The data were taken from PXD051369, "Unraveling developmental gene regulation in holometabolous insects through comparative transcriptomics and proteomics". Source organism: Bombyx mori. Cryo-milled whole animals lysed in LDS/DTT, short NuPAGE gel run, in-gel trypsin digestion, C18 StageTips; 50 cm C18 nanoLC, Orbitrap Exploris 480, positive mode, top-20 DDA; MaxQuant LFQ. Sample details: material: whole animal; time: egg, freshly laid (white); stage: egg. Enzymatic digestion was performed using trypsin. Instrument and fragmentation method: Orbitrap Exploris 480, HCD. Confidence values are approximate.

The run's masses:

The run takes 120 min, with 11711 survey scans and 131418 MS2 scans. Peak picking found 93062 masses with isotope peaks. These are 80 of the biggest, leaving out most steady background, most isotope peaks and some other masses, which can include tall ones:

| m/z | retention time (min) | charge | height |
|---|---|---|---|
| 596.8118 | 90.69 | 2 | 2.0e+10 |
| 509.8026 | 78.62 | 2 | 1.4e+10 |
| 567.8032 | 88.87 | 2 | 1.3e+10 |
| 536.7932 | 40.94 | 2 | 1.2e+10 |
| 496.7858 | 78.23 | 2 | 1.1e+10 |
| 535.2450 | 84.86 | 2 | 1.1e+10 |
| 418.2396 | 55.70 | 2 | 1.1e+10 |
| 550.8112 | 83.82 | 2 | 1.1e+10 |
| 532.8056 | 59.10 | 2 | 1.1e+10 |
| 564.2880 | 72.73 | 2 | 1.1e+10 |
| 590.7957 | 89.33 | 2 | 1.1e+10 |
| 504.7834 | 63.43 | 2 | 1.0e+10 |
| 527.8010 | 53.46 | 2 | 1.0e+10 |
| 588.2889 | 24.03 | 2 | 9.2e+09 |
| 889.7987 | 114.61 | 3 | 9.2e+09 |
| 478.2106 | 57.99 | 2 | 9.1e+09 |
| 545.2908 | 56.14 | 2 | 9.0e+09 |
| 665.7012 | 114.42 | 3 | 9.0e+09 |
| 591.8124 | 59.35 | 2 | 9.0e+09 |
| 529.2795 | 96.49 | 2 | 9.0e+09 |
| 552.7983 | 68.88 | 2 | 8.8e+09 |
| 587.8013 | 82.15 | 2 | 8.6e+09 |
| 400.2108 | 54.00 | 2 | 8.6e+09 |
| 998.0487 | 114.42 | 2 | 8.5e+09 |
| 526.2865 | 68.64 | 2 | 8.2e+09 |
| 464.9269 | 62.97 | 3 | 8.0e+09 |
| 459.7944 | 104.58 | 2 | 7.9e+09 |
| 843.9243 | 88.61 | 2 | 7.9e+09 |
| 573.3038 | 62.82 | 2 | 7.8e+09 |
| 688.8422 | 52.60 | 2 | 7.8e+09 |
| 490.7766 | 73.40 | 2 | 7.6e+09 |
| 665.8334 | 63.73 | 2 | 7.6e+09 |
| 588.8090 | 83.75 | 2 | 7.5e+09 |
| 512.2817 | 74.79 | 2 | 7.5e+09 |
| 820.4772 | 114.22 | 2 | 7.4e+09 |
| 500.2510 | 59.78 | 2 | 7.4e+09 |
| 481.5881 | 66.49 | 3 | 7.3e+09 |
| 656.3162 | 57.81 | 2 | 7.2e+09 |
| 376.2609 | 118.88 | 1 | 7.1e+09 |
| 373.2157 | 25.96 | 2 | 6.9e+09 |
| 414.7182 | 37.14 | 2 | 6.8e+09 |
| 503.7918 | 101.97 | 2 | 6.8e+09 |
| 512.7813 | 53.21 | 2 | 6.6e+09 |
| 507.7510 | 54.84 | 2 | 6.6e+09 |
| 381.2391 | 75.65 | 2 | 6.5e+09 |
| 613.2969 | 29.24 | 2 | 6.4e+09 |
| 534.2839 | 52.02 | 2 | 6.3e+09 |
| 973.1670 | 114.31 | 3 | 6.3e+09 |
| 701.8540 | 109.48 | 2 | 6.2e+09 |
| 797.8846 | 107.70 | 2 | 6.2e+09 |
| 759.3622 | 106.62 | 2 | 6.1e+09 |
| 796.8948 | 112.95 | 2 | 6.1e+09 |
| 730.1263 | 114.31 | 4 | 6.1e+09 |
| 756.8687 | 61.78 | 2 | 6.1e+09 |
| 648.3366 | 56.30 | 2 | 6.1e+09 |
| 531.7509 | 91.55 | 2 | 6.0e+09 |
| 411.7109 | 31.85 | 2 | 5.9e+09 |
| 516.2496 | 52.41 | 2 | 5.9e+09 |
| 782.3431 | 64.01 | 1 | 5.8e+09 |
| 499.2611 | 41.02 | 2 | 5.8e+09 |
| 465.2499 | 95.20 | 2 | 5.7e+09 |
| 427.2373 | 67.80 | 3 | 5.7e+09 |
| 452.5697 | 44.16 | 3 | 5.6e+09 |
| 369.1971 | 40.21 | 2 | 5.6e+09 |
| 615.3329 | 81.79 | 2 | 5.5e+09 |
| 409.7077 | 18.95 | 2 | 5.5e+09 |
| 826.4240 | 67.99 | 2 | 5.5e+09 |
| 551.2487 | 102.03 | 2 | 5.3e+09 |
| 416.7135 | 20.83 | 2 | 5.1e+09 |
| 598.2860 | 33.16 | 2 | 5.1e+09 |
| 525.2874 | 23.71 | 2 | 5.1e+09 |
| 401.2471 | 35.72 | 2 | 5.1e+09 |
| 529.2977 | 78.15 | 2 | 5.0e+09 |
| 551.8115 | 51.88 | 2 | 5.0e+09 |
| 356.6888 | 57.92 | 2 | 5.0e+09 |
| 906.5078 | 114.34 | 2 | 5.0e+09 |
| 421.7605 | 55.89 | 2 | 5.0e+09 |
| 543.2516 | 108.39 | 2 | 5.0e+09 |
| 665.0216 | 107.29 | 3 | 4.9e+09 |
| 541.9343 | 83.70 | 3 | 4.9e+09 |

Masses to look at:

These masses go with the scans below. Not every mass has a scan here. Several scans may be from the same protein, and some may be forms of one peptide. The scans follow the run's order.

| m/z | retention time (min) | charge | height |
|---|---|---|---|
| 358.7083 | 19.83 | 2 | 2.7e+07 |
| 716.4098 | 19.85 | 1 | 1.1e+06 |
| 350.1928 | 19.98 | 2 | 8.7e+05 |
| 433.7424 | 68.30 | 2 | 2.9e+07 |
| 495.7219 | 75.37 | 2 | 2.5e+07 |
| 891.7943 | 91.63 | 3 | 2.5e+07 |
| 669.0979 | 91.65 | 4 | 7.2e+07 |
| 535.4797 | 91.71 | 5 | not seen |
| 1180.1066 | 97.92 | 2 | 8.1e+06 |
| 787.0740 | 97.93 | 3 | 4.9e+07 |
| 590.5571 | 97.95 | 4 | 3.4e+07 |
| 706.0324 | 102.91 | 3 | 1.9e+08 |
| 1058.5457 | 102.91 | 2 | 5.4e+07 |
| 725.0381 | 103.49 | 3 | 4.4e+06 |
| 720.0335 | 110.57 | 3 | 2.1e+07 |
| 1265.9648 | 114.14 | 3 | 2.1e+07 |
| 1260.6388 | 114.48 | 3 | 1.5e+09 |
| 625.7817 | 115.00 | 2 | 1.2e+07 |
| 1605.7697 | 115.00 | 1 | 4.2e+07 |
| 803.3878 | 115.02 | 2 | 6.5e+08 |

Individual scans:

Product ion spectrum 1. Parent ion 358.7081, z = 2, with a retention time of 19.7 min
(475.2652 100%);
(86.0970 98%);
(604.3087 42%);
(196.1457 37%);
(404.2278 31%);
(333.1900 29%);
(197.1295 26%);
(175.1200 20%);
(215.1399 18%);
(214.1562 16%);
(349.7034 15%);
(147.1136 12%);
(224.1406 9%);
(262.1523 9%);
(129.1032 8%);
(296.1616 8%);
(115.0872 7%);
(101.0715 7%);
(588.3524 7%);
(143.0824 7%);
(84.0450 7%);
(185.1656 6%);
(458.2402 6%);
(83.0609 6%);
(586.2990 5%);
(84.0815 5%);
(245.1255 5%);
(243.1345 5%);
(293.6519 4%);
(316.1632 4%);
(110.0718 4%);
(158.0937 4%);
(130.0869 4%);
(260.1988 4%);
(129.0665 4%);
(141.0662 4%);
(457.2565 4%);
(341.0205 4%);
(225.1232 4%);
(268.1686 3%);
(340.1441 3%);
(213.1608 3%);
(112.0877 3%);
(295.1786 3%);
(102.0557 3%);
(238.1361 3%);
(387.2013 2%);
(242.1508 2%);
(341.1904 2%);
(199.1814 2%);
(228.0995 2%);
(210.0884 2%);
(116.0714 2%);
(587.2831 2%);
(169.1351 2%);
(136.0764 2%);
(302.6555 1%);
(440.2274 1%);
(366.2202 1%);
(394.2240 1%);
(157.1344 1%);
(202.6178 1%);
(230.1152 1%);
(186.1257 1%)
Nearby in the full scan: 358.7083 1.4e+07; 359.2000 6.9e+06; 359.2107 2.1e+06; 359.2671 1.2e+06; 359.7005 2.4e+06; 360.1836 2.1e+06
Peaks accounted for:
imm Q-NH3: 84.0450
imm L/I: 86.0970
a1: 101.0715
imm R-NH3: 112.0877
internal AA-CO: 115.0872
internal AA: 143.0824
y1-NH3: 158.0937
y1: 175.1200
y4^2: 202.6178
a2: 214.1562
b2-H2O: 224.1406
b2-NH3: 225.1232
internal AAS: 230.1152
y5^2: 238.1361
b2: 242.1508
y2-NH3: 245.1255
y2: 262.1523
b3-H2O: 295.1786
b3-NH3: 296.1616
y3-NH3: 316.1632
y3: 333.1900
parent-H2O^2: 349.7034
b4-H2O: 366.2202
y4-NH3: 387.2013
y4: 404.2278
y5-H2O: 457.2565
y5-NH3: 458.2402
y5: 475.2652
y6: 588.3524
Peptide matches:
  QLAAASR [confident]

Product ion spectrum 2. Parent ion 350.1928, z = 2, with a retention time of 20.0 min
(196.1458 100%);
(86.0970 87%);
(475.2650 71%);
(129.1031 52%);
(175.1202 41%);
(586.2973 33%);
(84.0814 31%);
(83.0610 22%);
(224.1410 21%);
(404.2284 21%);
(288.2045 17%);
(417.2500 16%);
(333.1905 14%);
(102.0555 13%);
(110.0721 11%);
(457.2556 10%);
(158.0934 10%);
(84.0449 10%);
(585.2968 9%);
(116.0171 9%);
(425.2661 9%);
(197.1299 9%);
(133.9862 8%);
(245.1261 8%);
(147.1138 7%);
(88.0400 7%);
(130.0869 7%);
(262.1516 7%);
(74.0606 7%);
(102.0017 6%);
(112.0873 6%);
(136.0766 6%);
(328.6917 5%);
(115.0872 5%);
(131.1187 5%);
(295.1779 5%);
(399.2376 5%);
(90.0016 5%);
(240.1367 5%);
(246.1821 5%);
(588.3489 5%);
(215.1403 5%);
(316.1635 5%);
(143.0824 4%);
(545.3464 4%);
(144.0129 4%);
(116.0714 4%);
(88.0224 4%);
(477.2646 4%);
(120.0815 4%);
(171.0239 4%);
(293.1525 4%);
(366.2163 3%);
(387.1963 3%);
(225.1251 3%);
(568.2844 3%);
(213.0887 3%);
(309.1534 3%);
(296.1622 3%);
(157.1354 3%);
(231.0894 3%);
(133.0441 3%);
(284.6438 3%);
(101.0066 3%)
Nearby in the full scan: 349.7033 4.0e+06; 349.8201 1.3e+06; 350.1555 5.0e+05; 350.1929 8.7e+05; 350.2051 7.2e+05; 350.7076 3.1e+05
Against scan 1, this peptide measures about 17.03 Da lighter. Recurring here: that scan's y1, y2, y3, y4, y5 and y6. Moved by the same mass: scan 1's b2 to 225.1251.
Peaks accounted for:
a1: 84.0449
imm L/I: 86.0970
imm R-NH3: 112.0873
y1-NH3: 158.0934
y1: 175.1202
a2: 197.1299
b2: 225.1251
y2-NH3: 245.1261
y2: 262.1516
b3: 296.1622
y3-NH3: 316.1635
y3: 333.1905
y4: 404.2284
y5-H2O: 457.2556
y5: 475.2650
y6: 588.3489
Peptide matches:
  [Gln->pyro-Glu]-QLAAASR [fairly confident]

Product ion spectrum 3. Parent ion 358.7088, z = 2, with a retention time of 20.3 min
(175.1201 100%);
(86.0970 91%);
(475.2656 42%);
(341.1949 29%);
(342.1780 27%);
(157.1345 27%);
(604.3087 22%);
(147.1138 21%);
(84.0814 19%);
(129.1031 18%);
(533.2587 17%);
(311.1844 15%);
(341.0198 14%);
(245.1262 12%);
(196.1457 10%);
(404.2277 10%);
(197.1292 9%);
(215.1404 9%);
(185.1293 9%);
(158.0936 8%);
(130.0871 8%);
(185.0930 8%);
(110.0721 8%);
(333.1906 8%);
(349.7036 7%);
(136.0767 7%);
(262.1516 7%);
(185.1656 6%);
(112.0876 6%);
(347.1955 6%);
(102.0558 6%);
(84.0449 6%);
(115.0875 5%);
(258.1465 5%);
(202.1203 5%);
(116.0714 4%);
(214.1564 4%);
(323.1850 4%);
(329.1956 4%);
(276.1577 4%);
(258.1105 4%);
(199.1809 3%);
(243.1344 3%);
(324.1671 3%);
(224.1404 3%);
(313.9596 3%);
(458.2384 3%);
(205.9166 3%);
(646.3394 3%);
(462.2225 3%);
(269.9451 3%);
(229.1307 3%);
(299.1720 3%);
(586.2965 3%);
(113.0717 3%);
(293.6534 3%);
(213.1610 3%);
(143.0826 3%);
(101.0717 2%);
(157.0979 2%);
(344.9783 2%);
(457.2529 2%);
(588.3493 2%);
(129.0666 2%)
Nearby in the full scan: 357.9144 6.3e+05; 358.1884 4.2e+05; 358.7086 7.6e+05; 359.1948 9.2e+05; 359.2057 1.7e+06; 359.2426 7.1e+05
The same precursor as scan 1. Recurring here: scan 1's y1, y2, y3, y4, y5 and y6.
Peaks accounted for:
imm Q-NH3: 84.0449
imm L/I: 86.0970
a1: 101.0717
imm R-NH3: 112.0876
internal AA-CO: 115.0875
internal AA: 143.0826
internal LA-CO: 157.1345
y1-NH3: 158.0936
y1: 175.1201
internal LA: 185.1293
a2: 214.1564
b2-H2O: 224.1404
y5-H2O^2: 229.1307
y2-NH3: 245.1262
y2: 262.1516
y3: 333.1906
parent-H2O^2: 349.7036
y4: 404.2277
y5-H2O: 457.2529
y5-NH3: 458.2384
y5: 475.2656
y6: 588.3493
Peptide matches:
  QLAAASR [confident]

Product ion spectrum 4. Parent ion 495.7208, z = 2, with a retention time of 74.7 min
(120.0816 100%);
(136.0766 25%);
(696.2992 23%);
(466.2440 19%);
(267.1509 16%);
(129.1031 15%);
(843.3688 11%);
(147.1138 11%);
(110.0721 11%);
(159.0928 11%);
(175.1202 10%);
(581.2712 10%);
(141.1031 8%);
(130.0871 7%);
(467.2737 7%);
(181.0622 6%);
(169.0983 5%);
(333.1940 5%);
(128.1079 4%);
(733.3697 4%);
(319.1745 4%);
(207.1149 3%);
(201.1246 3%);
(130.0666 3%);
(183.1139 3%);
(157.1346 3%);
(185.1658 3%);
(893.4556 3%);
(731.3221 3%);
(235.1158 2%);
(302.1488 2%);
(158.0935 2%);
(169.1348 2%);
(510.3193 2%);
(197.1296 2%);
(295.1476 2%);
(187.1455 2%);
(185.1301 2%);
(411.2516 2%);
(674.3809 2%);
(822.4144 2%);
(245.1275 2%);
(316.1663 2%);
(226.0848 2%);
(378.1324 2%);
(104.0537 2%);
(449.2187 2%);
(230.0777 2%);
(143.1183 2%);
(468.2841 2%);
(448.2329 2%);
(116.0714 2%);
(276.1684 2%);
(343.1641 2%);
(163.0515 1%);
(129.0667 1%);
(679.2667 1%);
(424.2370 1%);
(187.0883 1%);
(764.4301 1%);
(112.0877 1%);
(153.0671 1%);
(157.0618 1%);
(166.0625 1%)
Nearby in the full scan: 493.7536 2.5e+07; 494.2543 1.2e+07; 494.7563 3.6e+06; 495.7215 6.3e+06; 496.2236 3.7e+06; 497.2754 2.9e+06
Peaks accounted for:
imm R-NH3: 112.0877
imm F: 120.0816
y1-NH3: 158.0935
y1: 175.1202
y2-NH3: 245.1275
a2: 267.1509
b2: 295.1476
y3-NH3: 302.1488
y3: 319.1745
internal FDD: 378.1324
y4-H2O: 448.2329
y4-NH3: 449.2187
y4: 466.2440
y5: 581.2712
y6-NH3: 679.2667
y6: 696.2992
y7: 843.3688
Peptide matches:
  FFDDFGSR [confident]

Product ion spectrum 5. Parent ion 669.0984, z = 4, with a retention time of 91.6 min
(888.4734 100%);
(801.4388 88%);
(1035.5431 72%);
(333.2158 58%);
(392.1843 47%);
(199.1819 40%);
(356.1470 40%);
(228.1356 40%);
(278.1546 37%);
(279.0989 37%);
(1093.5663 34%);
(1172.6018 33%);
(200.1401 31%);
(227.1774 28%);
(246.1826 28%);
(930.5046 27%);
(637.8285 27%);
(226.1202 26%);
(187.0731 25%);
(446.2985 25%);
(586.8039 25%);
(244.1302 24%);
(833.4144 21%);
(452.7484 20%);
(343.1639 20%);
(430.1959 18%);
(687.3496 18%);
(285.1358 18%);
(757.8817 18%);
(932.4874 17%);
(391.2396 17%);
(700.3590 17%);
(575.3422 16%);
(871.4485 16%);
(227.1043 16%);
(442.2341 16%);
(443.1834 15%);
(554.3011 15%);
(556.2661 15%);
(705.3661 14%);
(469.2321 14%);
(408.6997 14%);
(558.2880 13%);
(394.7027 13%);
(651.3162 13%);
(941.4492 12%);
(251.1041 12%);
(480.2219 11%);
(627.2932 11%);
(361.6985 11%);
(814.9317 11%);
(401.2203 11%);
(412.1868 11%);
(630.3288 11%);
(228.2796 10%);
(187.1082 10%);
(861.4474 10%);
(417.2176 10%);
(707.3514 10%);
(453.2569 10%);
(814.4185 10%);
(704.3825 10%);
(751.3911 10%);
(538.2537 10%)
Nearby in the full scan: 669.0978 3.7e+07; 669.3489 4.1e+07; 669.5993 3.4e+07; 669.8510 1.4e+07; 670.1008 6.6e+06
Peaks accounted for:
b2: 187.0731
internal SV: 187.1082
internal QV-CO: 200.1401
internal PE: 227.1043
internal QV: 228.1356
internal DK: 244.1302
y2: 246.1826
internal HF: 285.1358
y3: 333.2158
internal NLD: 343.1639
internal PEE: 356.1470
y7^2: 401.2203
b7-NH3^2: 408.6997
b4-H2O: 412.1868
b7^2: 417.2176
b4: 430.1959
internal VNLD: 442.2341
y4: 446.2985
internal PEEI: 469.2321
internal DVQH: 480.2219
internal PEEIS: 556.2661
b5: 558.2880
y5: 575.3422
y10^2: 586.8039
b11^2: 637.8285
b12^2: 687.3496
y12^2: 700.3590
y6: 704.3825
b6: 705.3661
b13^2: 751.3911
y13^2: 757.8817
y7: 801.4388
y14^2: 814.4185
b7: 833.4144
y15^2: 871.4485
y8: 888.4734
b8: 932.4874
y9: 1035.5431
y10: 1172.6018
Peptide matches:
  ADKDKFQVNLDVQHFSPEEISVK [confident]

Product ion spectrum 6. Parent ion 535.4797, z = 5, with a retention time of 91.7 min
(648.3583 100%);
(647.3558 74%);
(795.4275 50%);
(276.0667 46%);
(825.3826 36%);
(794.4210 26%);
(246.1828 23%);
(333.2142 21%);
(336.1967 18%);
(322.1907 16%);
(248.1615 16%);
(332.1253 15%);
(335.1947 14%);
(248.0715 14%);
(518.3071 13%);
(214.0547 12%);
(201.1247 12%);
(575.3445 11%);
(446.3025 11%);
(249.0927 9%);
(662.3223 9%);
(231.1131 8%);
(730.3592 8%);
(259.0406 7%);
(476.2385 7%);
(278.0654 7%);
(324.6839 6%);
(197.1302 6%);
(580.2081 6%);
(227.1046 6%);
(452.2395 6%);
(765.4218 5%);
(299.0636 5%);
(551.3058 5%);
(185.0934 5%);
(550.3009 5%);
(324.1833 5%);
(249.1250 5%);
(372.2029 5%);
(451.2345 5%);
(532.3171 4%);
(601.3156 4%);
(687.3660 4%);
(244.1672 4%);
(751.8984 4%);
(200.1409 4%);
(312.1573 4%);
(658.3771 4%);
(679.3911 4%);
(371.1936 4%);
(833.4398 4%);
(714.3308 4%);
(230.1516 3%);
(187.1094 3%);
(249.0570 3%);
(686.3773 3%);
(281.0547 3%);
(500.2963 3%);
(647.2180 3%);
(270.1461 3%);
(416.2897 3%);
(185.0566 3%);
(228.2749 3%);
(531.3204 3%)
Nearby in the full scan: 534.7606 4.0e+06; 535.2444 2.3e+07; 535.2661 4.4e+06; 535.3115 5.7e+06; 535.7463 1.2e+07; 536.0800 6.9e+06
Peaks accounted for:
y2: 246.1828
y3: 333.2142
y4: 446.3025
y5: 575.3445
y6-H2O: 686.3773
b12^2: 687.3660
Peptide matches:
  ADKDKFQVNLDVQHFSPEEISVK [tentative]
  SDKDKFQVNLDVQHFAPEEISVK [doubtful]
Likely co-fragmented peptide: DC[Carbamidomethyl]FPVEFR (2+, m/z 535.24): b2 276.0667, y2 322.1907, y3 451.2345, y4 550.3009, y5 647.3558, y6 794.4210

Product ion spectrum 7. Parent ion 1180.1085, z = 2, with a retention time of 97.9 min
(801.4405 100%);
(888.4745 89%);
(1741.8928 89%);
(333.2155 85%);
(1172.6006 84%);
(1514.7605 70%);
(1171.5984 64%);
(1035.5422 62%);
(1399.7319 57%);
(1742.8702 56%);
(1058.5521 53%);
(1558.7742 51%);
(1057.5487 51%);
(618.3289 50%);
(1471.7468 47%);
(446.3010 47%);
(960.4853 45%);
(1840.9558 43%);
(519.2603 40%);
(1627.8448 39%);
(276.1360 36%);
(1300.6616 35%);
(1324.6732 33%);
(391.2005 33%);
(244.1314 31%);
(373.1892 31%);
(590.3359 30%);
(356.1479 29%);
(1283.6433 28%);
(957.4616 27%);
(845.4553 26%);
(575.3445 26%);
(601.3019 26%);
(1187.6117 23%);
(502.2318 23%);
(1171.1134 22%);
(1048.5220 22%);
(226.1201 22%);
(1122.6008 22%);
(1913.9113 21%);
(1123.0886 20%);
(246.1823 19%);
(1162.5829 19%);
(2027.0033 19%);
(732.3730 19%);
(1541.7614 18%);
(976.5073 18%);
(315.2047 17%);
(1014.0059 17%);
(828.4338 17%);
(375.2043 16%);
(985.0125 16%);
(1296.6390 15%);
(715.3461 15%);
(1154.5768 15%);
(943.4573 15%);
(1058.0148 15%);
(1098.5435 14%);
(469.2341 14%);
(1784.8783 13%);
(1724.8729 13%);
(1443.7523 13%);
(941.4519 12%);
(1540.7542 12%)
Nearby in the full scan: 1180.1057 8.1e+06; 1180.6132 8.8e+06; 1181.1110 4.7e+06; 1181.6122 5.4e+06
Compared with scan 5, the neutral mass is about 314.16 Da lighter. Shared peaks include that scan's y2, y3, y4, y5, y7, y8, y9 and y10. Moved by the same mass: that scan's b5 to 244.1314 (b2 here), b6 to 391.2005 (b3 here), b7 to 519.2603 (b4 here), b8 to 618.3289 (b5 here).
Peaks accounted for:
b2-H2O: 226.1201
b2: 244.1314
y2: 246.1823
internal FQ: 276.1360
y3-H2O: 315.2047
y3: 333.2155
internal PEE: 356.1479
b3-H2O: 373.1892
internal FQV: 375.2043
b3: 391.2005
y4: 446.3010
internal PEEI: 469.2341
b4-NH3: 502.2318
b4: 519.2603
y5: 575.3445
a5: 590.3359
b5-NH3: 601.3019
b5: 618.3289
b6-NH3: 715.3461
b6: 732.3730
y7: 801.4405
b7-NH3: 828.4338
b7: 845.4553
y8: 888.4745
b8-NH3: 943.4573
b16^2: 957.4616
b8: 960.4853
y17-NH3^2: 976.5073
y17^2: 985.0125
b17^2: 1014.0059
y9: 1035.5422
b18-H2O^2: 1048.5220
y18^2: 1058.5521
b19-NH3^2: 1098.5435
y19^2: 1122.6008
parent-H2O^2: 1171.1134
parent-NH3^2: 1171.5984
y10: 1172.6006
b10: 1187.6117
y11-NH3: 1283.6433
y11: 1300.6616
b11: 1324.6732
y12: 1399.7319
a12: 1443.7523
b12: 1471.7468
y13: 1514.7605
b13-H2O: 1540.7542
b13-NH3: 1541.7614
b13: 1558.7742
y14: 1627.8448
y15-NH3: 1724.8729
y15: 1741.8928
b15: 1784.8783
y16: 1840.9558
b16: 1913.9113
b17: 2027.0033
Peptide matches:
  DKFQVNLDVQHFSPEEISVK [confident]

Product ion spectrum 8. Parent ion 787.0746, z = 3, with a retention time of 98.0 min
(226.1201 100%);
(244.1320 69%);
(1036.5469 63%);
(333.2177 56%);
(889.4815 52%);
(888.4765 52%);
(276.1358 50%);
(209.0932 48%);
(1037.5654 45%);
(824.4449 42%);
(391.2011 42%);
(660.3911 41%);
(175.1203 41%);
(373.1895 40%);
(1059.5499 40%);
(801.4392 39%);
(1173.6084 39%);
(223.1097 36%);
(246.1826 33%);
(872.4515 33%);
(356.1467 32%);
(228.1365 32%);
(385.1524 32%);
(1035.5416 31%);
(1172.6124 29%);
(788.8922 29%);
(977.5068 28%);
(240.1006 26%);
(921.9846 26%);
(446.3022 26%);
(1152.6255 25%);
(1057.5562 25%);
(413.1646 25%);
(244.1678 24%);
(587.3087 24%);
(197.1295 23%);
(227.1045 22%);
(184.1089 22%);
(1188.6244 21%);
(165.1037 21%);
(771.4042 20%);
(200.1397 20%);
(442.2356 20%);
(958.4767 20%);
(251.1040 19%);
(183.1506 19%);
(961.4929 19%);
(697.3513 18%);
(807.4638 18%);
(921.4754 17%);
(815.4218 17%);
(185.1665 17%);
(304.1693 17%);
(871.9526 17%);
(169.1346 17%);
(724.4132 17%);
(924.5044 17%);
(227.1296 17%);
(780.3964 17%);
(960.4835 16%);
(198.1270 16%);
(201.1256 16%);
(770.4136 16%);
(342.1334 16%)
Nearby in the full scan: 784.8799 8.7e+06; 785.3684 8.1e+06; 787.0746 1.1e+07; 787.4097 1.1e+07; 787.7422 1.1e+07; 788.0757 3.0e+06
Same neutral mass as scan 7, in a different charge state and at about the same time. The peaks in common include scan 7's b8, y2, y3, y4, y7, y8, y9 and y10.
Peaks accounted for:
b2-H2O: 226.1201
b2-NH3: 227.1045
b2: 244.1320
y2: 246.1826
y3: 333.2177
internal PEE: 356.1467
b3-H2O: 373.1895
b3: 391.2011
internal VNLD: 442.2356
y4: 446.3022
y7: 801.4392
y8: 888.4765
y8 iso1: 889.4815
b8: 960.4835
b8 iso1: 961.4929
y9: 1035.5416
b9: 1059.5499
y10: 1172.6124
y10 iso1: 1173.6084
Peptide matches:
  DKFQVNLDVQHFSPEEISVK [confident]

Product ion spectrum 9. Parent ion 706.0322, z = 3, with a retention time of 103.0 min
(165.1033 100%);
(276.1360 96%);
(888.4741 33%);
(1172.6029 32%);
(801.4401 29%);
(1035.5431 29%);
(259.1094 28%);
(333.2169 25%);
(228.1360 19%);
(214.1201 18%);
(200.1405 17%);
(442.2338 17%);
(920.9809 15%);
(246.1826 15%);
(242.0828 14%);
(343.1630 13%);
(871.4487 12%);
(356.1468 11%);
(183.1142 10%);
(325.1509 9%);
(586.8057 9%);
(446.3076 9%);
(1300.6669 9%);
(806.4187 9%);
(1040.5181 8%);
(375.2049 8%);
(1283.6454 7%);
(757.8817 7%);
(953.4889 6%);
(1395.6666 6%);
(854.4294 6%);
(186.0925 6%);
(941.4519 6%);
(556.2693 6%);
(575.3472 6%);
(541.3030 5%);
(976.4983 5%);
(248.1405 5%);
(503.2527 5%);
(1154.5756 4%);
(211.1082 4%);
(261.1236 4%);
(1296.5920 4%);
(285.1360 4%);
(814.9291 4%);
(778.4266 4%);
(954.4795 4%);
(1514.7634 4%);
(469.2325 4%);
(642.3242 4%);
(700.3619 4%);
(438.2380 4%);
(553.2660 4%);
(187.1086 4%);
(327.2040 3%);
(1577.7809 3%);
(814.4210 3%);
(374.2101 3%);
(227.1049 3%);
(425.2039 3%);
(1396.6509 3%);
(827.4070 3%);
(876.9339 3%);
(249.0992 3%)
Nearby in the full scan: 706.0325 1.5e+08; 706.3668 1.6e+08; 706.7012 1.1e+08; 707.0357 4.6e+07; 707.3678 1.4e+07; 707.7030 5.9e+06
Against scan 8, this peptide measures about 243.13 Da lighter. Shared peaks include that scan's y2, y3, y7, y8, y9 and y10.
Peaks accounted for:
internal SV: 187.1086
internal QV-CO: 200.1405
internal VN: 214.1201
internal PE: 227.1049
internal QV: 228.1360
y2: 246.1826
a2: 248.1405
b2-NH3: 259.1094
b2: 276.1360
internal HF: 285.1360
internal VNL: 327.2040
y3: 333.2169
internal NLD: 343.1630
internal PEE: 356.1468
b3: 375.2049
internal VNLD: 442.2338
internal PEEI: 469.2325
internal PEEIS: 556.2693
y5: 575.3472
y10^2: 586.8057
y11-NH3^2: 642.3242
y13^2: 757.8817
y7: 801.4401
y14^2: 814.4210
y14^2 iso1: 814.9291
y15^2: 871.4487
y8: 888.4741
y16^2: 920.9809
y9: 1035.5431
y10: 1172.6029
y11-NH3: 1283.6454
y11: 1300.6669
b12-NH3: 1395.6666
y13: 1514.7634
Peptide matches:
  FQVNLDVQHFSPEEISVK [confident]

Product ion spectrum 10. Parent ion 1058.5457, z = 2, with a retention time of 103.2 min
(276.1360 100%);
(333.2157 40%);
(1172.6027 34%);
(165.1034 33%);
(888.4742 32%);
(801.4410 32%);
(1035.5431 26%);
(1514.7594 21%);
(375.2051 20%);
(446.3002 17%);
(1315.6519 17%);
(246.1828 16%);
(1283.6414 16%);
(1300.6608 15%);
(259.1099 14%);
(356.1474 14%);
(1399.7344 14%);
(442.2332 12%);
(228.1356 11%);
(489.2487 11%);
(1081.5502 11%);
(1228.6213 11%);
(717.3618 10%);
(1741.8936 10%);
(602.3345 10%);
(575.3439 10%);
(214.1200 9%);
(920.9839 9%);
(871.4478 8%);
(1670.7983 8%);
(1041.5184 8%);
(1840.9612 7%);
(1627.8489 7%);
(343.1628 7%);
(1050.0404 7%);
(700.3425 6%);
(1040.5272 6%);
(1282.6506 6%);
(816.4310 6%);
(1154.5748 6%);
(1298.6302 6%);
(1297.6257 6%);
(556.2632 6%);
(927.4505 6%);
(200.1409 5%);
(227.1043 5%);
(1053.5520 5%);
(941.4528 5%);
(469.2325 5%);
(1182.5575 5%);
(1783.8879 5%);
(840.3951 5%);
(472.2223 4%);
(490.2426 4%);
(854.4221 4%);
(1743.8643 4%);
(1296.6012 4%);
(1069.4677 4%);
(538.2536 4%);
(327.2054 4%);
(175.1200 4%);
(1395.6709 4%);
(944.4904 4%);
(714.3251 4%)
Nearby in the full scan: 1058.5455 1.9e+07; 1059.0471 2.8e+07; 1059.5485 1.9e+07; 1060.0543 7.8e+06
The same neutral mass as scan 9, in a different charge state and at about the same time. The peaks in common include that scan's y7, y8, y9, y10, y11, y13, y15^2 and y16^2.
Peaks accounted for:
internal QV-CO: 200.1409
internal VN: 214.1200
internal PE: 227.1043
internal QV: 228.1356
y2: 246.1828
b2-NH3: 259.1099
b2: 276.1360
internal VNL: 327.2054
y3: 333.2157
internal NLD: 343.1628
internal PEE: 356.1474
b3: 375.2051
internal VNLD: 442.2332
y4: 446.3002
internal PEEI: 469.2325
b4-NH3: 472.2223
b4: 489.2487
internal PEEIS: 556.2632
y5: 575.3439
b5: 602.3345
b6: 717.3618
y7: 801.4410
b7: 816.4310
y15^2: 871.4478
y8: 888.4742
y16^2: 920.9839
b8: 944.4904
y9: 1035.5431
parent-NH3^2: 1050.0404
a9: 1053.5520
b9: 1081.5502
y10: 1172.6027
b10: 1228.6213
y11-H2O: 1282.6506
y11-NH3: 1283.6414
b11-NH3: 1298.6302
y11: 1300.6608
b11: 1315.6519
b12-NH3: 1395.6709
y12: 1399.7344
y13: 1514.7594
y14: 1627.8489
b14: 1670.7983
y15: 1741.8936
b15: 1783.8879
y16: 1840.9612
Peptide matches:
  FQVNLDVQHFSPEEISVK [confident]

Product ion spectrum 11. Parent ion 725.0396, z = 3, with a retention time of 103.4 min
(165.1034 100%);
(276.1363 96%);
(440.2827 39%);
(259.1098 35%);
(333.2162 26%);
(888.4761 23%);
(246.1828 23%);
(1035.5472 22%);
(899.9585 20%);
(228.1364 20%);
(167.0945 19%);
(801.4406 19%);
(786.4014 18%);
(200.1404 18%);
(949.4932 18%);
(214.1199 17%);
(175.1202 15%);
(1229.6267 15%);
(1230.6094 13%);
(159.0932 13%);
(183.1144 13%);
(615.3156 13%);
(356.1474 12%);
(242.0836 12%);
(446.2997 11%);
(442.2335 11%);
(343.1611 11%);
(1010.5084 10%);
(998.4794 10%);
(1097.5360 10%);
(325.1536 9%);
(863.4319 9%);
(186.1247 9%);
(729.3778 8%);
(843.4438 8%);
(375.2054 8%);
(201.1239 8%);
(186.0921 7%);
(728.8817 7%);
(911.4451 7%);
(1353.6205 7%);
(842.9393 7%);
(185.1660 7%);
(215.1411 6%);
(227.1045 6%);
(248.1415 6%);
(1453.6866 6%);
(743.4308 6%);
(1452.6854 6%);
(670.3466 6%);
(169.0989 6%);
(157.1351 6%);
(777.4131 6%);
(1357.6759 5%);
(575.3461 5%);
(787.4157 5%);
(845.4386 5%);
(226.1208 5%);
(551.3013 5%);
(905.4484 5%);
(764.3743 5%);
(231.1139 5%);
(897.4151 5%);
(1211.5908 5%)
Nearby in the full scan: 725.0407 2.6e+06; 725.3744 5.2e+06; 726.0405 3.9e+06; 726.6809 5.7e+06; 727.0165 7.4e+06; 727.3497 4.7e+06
Against scan 10, this peptide measures about 57.02 Da heavier. The peaks in common include scan 10's b3, y2, y3, y4, y5, y7, y8 and y9. Moved by the same mass, divided by the ion's charge: that scan's y10 to 1229.6267, y11 to 1357.6759, y15^2 to 899.9585, y16^2 to 949.4932.
Peaks accounted for:
internal IS-H2O: 183.1144
internal VN-CO: 186.1247
internal QV-CO: 200.1404
internal IS: 201.1239
internal VN: 214.1199
y4-NH3^2: 215.1411
internal PE: 227.1045
internal QV: 228.1364
y2: 246.1828
a2: 248.1415
b2-NH3: 259.1098
b2: 276.1363
y3: 333.2162
internal NLD: 343.1611
internal PEE: 356.1474
b3: 375.2054
internal VNLD: 442.2335
y4: 446.2997
y5: 575.3461
y10^2: 615.3156
y11-H2O^2: 670.3466
y12^2: 728.8817
y12^2 iso1: 729.3778
y13^2: 786.4014
y7: 801.4406
y14^2: 842.9393
y14^2 iso1: 843.4438
y8: 888.4761
y15^2: 899.9585
y16^2: 949.4932
y9: 1035.5472
y10: 1229.6267
y11: 1357.6759
Peptide matches:
  FQVNLDVQH[Carbamidomethyl]FSPEEISVK [fairly confident]

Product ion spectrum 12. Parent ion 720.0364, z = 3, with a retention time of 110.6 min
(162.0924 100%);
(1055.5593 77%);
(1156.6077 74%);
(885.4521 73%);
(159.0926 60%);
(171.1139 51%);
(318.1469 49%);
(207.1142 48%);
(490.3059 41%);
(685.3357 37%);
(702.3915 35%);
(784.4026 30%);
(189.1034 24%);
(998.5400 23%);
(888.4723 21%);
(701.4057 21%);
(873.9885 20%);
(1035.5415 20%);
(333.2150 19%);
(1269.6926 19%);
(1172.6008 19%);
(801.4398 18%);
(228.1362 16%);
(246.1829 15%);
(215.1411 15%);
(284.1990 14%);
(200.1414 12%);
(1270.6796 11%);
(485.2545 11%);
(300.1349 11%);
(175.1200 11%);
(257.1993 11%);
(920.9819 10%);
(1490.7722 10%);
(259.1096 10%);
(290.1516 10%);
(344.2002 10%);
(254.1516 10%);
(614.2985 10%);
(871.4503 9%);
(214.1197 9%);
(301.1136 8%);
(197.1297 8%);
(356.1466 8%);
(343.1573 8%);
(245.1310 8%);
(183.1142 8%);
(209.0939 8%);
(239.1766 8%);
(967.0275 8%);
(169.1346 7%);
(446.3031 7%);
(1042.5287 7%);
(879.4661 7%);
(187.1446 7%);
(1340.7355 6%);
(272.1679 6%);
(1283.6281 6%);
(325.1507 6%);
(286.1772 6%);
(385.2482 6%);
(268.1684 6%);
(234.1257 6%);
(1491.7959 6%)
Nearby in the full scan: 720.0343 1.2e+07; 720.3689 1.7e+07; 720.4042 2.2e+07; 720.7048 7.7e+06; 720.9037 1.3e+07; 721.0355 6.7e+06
Relative to scan 11, this peptide measures about 15.01 Da lighter. The peaks in common include that scan's y2, y3, y4, y7, y8 and y9.
Peaks accounted for:
a1: 162.0924
y4-NH3^2: 215.1411
y2: 246.1829
a2: 290.1516
b2-H2O: 300.1349
b2: 318.1469
y3: 333.2150
internal PEE: 356.1466
y4: 446.3031
y7: 801.4398
y15^2: 871.4503
y8: 888.4723
y16^2: 920.9819
y9: 1035.5415
y10: 1172.6008
y11-NH3: 1283.6281
Peptide matches:
  [Acetyl]-FQVNLDVQHFSPEEISVK [leaning]

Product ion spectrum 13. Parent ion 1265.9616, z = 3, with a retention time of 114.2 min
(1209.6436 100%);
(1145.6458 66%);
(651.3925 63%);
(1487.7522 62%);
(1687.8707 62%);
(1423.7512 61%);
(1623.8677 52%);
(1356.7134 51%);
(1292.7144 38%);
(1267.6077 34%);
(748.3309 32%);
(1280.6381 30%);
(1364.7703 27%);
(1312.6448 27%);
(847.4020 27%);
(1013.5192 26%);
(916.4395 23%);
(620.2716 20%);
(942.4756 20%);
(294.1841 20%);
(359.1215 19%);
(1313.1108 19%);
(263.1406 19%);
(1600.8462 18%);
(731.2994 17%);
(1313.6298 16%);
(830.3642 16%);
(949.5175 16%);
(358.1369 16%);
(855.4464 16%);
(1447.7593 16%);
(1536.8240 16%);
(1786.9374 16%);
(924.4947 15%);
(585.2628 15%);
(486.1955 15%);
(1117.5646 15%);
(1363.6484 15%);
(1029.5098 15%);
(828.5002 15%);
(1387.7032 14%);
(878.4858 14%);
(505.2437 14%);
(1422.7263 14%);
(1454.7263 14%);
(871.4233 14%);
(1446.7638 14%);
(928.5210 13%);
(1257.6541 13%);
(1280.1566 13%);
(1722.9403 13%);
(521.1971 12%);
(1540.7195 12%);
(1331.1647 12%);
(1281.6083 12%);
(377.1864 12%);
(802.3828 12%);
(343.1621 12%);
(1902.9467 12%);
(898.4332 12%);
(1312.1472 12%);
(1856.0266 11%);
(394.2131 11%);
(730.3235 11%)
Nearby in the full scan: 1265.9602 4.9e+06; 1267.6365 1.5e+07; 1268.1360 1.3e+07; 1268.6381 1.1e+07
Peaks accounted for:
b8-NH3: 871.4233
y14^2: 898.4332
y6: 924.4947
y22^2: 1312.1472
y22^2 iso1: 1312.6448
y25^2: 1454.7263
Peptide matches:
  LVDQDFGLALTPNDM[Oxidation]LAAVAC[Carbamidomethyl]PVLSEDYFRPWR [tentative]

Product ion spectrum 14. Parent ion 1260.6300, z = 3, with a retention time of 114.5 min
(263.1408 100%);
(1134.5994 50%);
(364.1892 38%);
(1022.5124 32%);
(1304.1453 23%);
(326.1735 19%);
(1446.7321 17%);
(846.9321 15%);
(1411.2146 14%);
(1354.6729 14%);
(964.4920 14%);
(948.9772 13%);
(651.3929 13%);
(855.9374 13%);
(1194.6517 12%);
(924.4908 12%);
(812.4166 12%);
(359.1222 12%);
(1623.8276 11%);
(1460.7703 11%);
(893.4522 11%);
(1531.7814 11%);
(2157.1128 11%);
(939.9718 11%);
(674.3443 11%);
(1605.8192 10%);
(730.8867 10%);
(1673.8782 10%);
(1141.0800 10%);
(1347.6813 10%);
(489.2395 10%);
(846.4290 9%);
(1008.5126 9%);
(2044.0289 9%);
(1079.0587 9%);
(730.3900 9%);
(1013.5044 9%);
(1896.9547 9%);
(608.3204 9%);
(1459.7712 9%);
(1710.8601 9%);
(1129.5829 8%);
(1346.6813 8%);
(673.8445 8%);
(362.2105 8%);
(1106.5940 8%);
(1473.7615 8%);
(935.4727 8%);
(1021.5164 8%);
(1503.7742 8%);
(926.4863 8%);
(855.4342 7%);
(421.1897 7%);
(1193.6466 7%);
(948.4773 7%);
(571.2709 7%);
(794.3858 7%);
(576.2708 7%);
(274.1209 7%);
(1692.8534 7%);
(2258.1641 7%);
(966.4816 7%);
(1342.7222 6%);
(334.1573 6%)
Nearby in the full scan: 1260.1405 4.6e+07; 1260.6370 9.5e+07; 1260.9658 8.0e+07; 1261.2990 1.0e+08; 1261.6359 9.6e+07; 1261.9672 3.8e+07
Peaks accounted for:
b5: 571.2709
y8-NH3^2: 576.2708
y6: 924.4908
y7-H2O: 1021.5164
y19^2: 1141.0800
y22^2: 1304.1453
y23^2: 1354.6729
y24^2: 1411.2146
y25^2: 1446.7321
y27^2: 1531.7814
Peptide matches:
  LVDQDFGLALTPNDMLAAVAC[Carbamidomethyl]PVLSEDYFRPWR [fairly confident]

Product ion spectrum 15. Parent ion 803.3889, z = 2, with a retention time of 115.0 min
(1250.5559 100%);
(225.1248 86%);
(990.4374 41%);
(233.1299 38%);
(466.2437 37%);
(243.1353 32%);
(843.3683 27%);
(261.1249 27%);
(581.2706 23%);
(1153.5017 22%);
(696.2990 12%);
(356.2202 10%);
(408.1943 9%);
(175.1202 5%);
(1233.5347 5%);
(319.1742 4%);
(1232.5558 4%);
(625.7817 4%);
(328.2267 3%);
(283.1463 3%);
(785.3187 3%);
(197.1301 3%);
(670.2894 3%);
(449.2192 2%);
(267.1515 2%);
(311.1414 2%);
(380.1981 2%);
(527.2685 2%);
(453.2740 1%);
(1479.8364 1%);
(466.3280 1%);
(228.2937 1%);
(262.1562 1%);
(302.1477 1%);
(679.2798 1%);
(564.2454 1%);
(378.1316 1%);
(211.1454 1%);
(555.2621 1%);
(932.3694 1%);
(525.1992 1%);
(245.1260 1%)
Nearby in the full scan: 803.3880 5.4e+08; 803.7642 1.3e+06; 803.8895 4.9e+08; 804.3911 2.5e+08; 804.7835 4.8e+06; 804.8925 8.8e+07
Against scan 4, the neutral mass is about 615.34 Da heavier. The peaks in common include that scan's y1, y3, y4, y5, y6 and y7.
Peaks accounted for:
y1: 175.1202
internal LP: 211.1454
b2-H2O: 225.1248
internal PY-CO: 233.1299
b2: 243.1353
y2-NH3: 245.1260
internal PY: 261.1249
y2: 262.1562
internal YF-CO: 283.1463
y3-NH3: 302.1477
internal YF: 311.1414
y3: 319.1742
a3: 328.2267
b3: 356.2202
internal FDD: 378.1316
internal PYF: 408.1943
y4-NH3: 449.2192
b4: 453.2740
y4: 466.2437
internal FFDD: 525.1992
internal PYFF: 555.2621
y5-NH3: 564.2454
y5: 581.2706
y10^2: 625.7817
internal PYFFD: 670.2894
y6: 696.2990
internal PYFFDD: 785.3187
y7: 843.3683
y8: 990.4374
y9: 1153.5017
y10-H2O: 1232.5558
y10-NH3: 1233.5347
y10: 1250.5559
Peptide matches:
  [Acetyl]-SLLPYFFDDFGSR [confident]

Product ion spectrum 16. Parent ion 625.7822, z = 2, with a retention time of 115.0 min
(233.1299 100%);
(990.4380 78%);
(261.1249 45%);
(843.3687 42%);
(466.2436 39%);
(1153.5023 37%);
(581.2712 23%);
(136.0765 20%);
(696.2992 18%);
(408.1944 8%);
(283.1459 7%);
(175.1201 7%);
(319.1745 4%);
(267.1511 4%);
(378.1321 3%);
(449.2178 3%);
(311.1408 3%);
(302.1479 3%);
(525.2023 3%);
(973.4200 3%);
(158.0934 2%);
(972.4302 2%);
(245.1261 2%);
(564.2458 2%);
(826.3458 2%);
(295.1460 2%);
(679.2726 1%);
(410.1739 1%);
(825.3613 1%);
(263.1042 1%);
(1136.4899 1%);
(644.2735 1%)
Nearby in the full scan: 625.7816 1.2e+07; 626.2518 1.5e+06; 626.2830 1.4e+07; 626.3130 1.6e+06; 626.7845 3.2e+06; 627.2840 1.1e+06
Relative to scan 4, this peptide measures about 260.12 Da heavier. Shared peaks include scan 4's y1, y3, y4, y5, y6 and y7.
Peaks accounted for:
imm Y: 136.0765
y1-NH3: 158.0934
y1: 175.1201
a2: 233.1299
y2-NH3: 245.1261
b2: 261.1249
internal FD: 263.1042
internal FF-CO: 267.1511
internal YF-CO: 283.1459
internal FF: 295.1460
y3-NH3: 302.1479
internal YF: 311.1408
y3: 319.1745
internal FDD: 378.1321
b3: 408.1944
internal FFD: 410.1739
y4-NH3: 449.2178
y4: 466.2436
internal FFDD: 525.2023
y5-NH3: 564.2458
y5: 581.2712
y6-NH3: 679.2726
y6: 696.2992
y7-H2O: 825.3613
y7-NH3: 826.3458
y7: 843.3687
y8-H2O: 972.4302
y8-NH3: 973.4200
y8: 990.4380
y9: 1153.5023
Peptide matches:
  PYFFDDFGSR [confident]

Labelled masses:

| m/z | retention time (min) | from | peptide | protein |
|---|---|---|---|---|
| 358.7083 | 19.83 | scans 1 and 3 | QLAAASR | a variant or close relative of Hsp20.4 |
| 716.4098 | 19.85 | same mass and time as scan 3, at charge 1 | QLAAASR | a variant or close relative of Hsp20.4 |
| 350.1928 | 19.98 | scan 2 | [Gln->pyro-Glu]-QLAAASR | a variant or close relative of Hsp20.4 |
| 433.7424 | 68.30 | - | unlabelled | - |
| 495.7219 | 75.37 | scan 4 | FFDDFGSR | Hsp20.4 |
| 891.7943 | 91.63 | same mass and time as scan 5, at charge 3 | ADKDKFQVNLDVQHFSPEEISVK | a variant or close relative of Hsp20.4 |
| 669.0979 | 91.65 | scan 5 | ADKDKFQVNLDVQHFSPEEISVK | a variant or close relative of Hsp20.4 |
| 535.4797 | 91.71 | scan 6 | ADKDKFQVNLDVQHFSPEEISVK (only a guess) | a variant or close relative of Hsp20.4, if the peptide is right |
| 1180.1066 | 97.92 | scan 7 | DKFQVNLDVQHFSPEEISVK | a variant or close relative of Hsp20.4 |
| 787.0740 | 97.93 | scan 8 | DKFQVNLDVQHFSPEEISVK | a variant or close relative of Hsp20.4 |
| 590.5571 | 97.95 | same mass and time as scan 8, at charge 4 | DKFQVNLDVQHFSPEEISVK | a variant or close relative of Hsp20.4 |
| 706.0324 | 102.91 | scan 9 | FQVNLDVQHFSPEEISVK | a variant or close relative of Hsp20.4 |
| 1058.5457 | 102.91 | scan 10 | FQVNLDVQHFSPEEISVK | a variant or close relative of Hsp20.4 |
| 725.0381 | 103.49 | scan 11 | FQVNLDVQH[Carbamidomethyl]FSPEEISVK | a variant or close relative of Hsp20.4 |
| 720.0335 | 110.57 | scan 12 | [Acetyl]-FQVNLDVQHFSPEEISVK (uncertain) | a variant or close relative of Hsp20.4, if the peptide is right |
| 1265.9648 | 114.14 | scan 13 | LVDQDFGLALTPNDM[Oxidation]LAAVAC[Carbamidomethyl]PVLSEDYFRPWR (uncertain) | a variant or close relative of Hsp20.4, if the peptide is right |
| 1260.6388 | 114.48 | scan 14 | LVDQDFGLALTPNDMLAAVAC[Carbamidomethyl]PVLSEDYFRPWR | a variant or close relative of Hsp20.4 |
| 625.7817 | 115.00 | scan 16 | PYFFDDFGSR | Hsp20.4 |
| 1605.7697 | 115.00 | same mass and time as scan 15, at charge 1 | [Acetyl]-SLLPYFFDDFGSR | Hsp20.4 |
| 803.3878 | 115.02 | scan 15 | [Acetyl]-SLLPYFFDDFGSR | Hsp20.4 |

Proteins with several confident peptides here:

- Scans 1, 2, 3, 4, 5, 7, 8, 9, 10, 11, 14, 15 and 16: 8 peptides of Heat shock protein hsp20.4 (Hsp20.4, Q9GSB6) or of its close relatives. Scans 6, 12 and 13 may belong here too.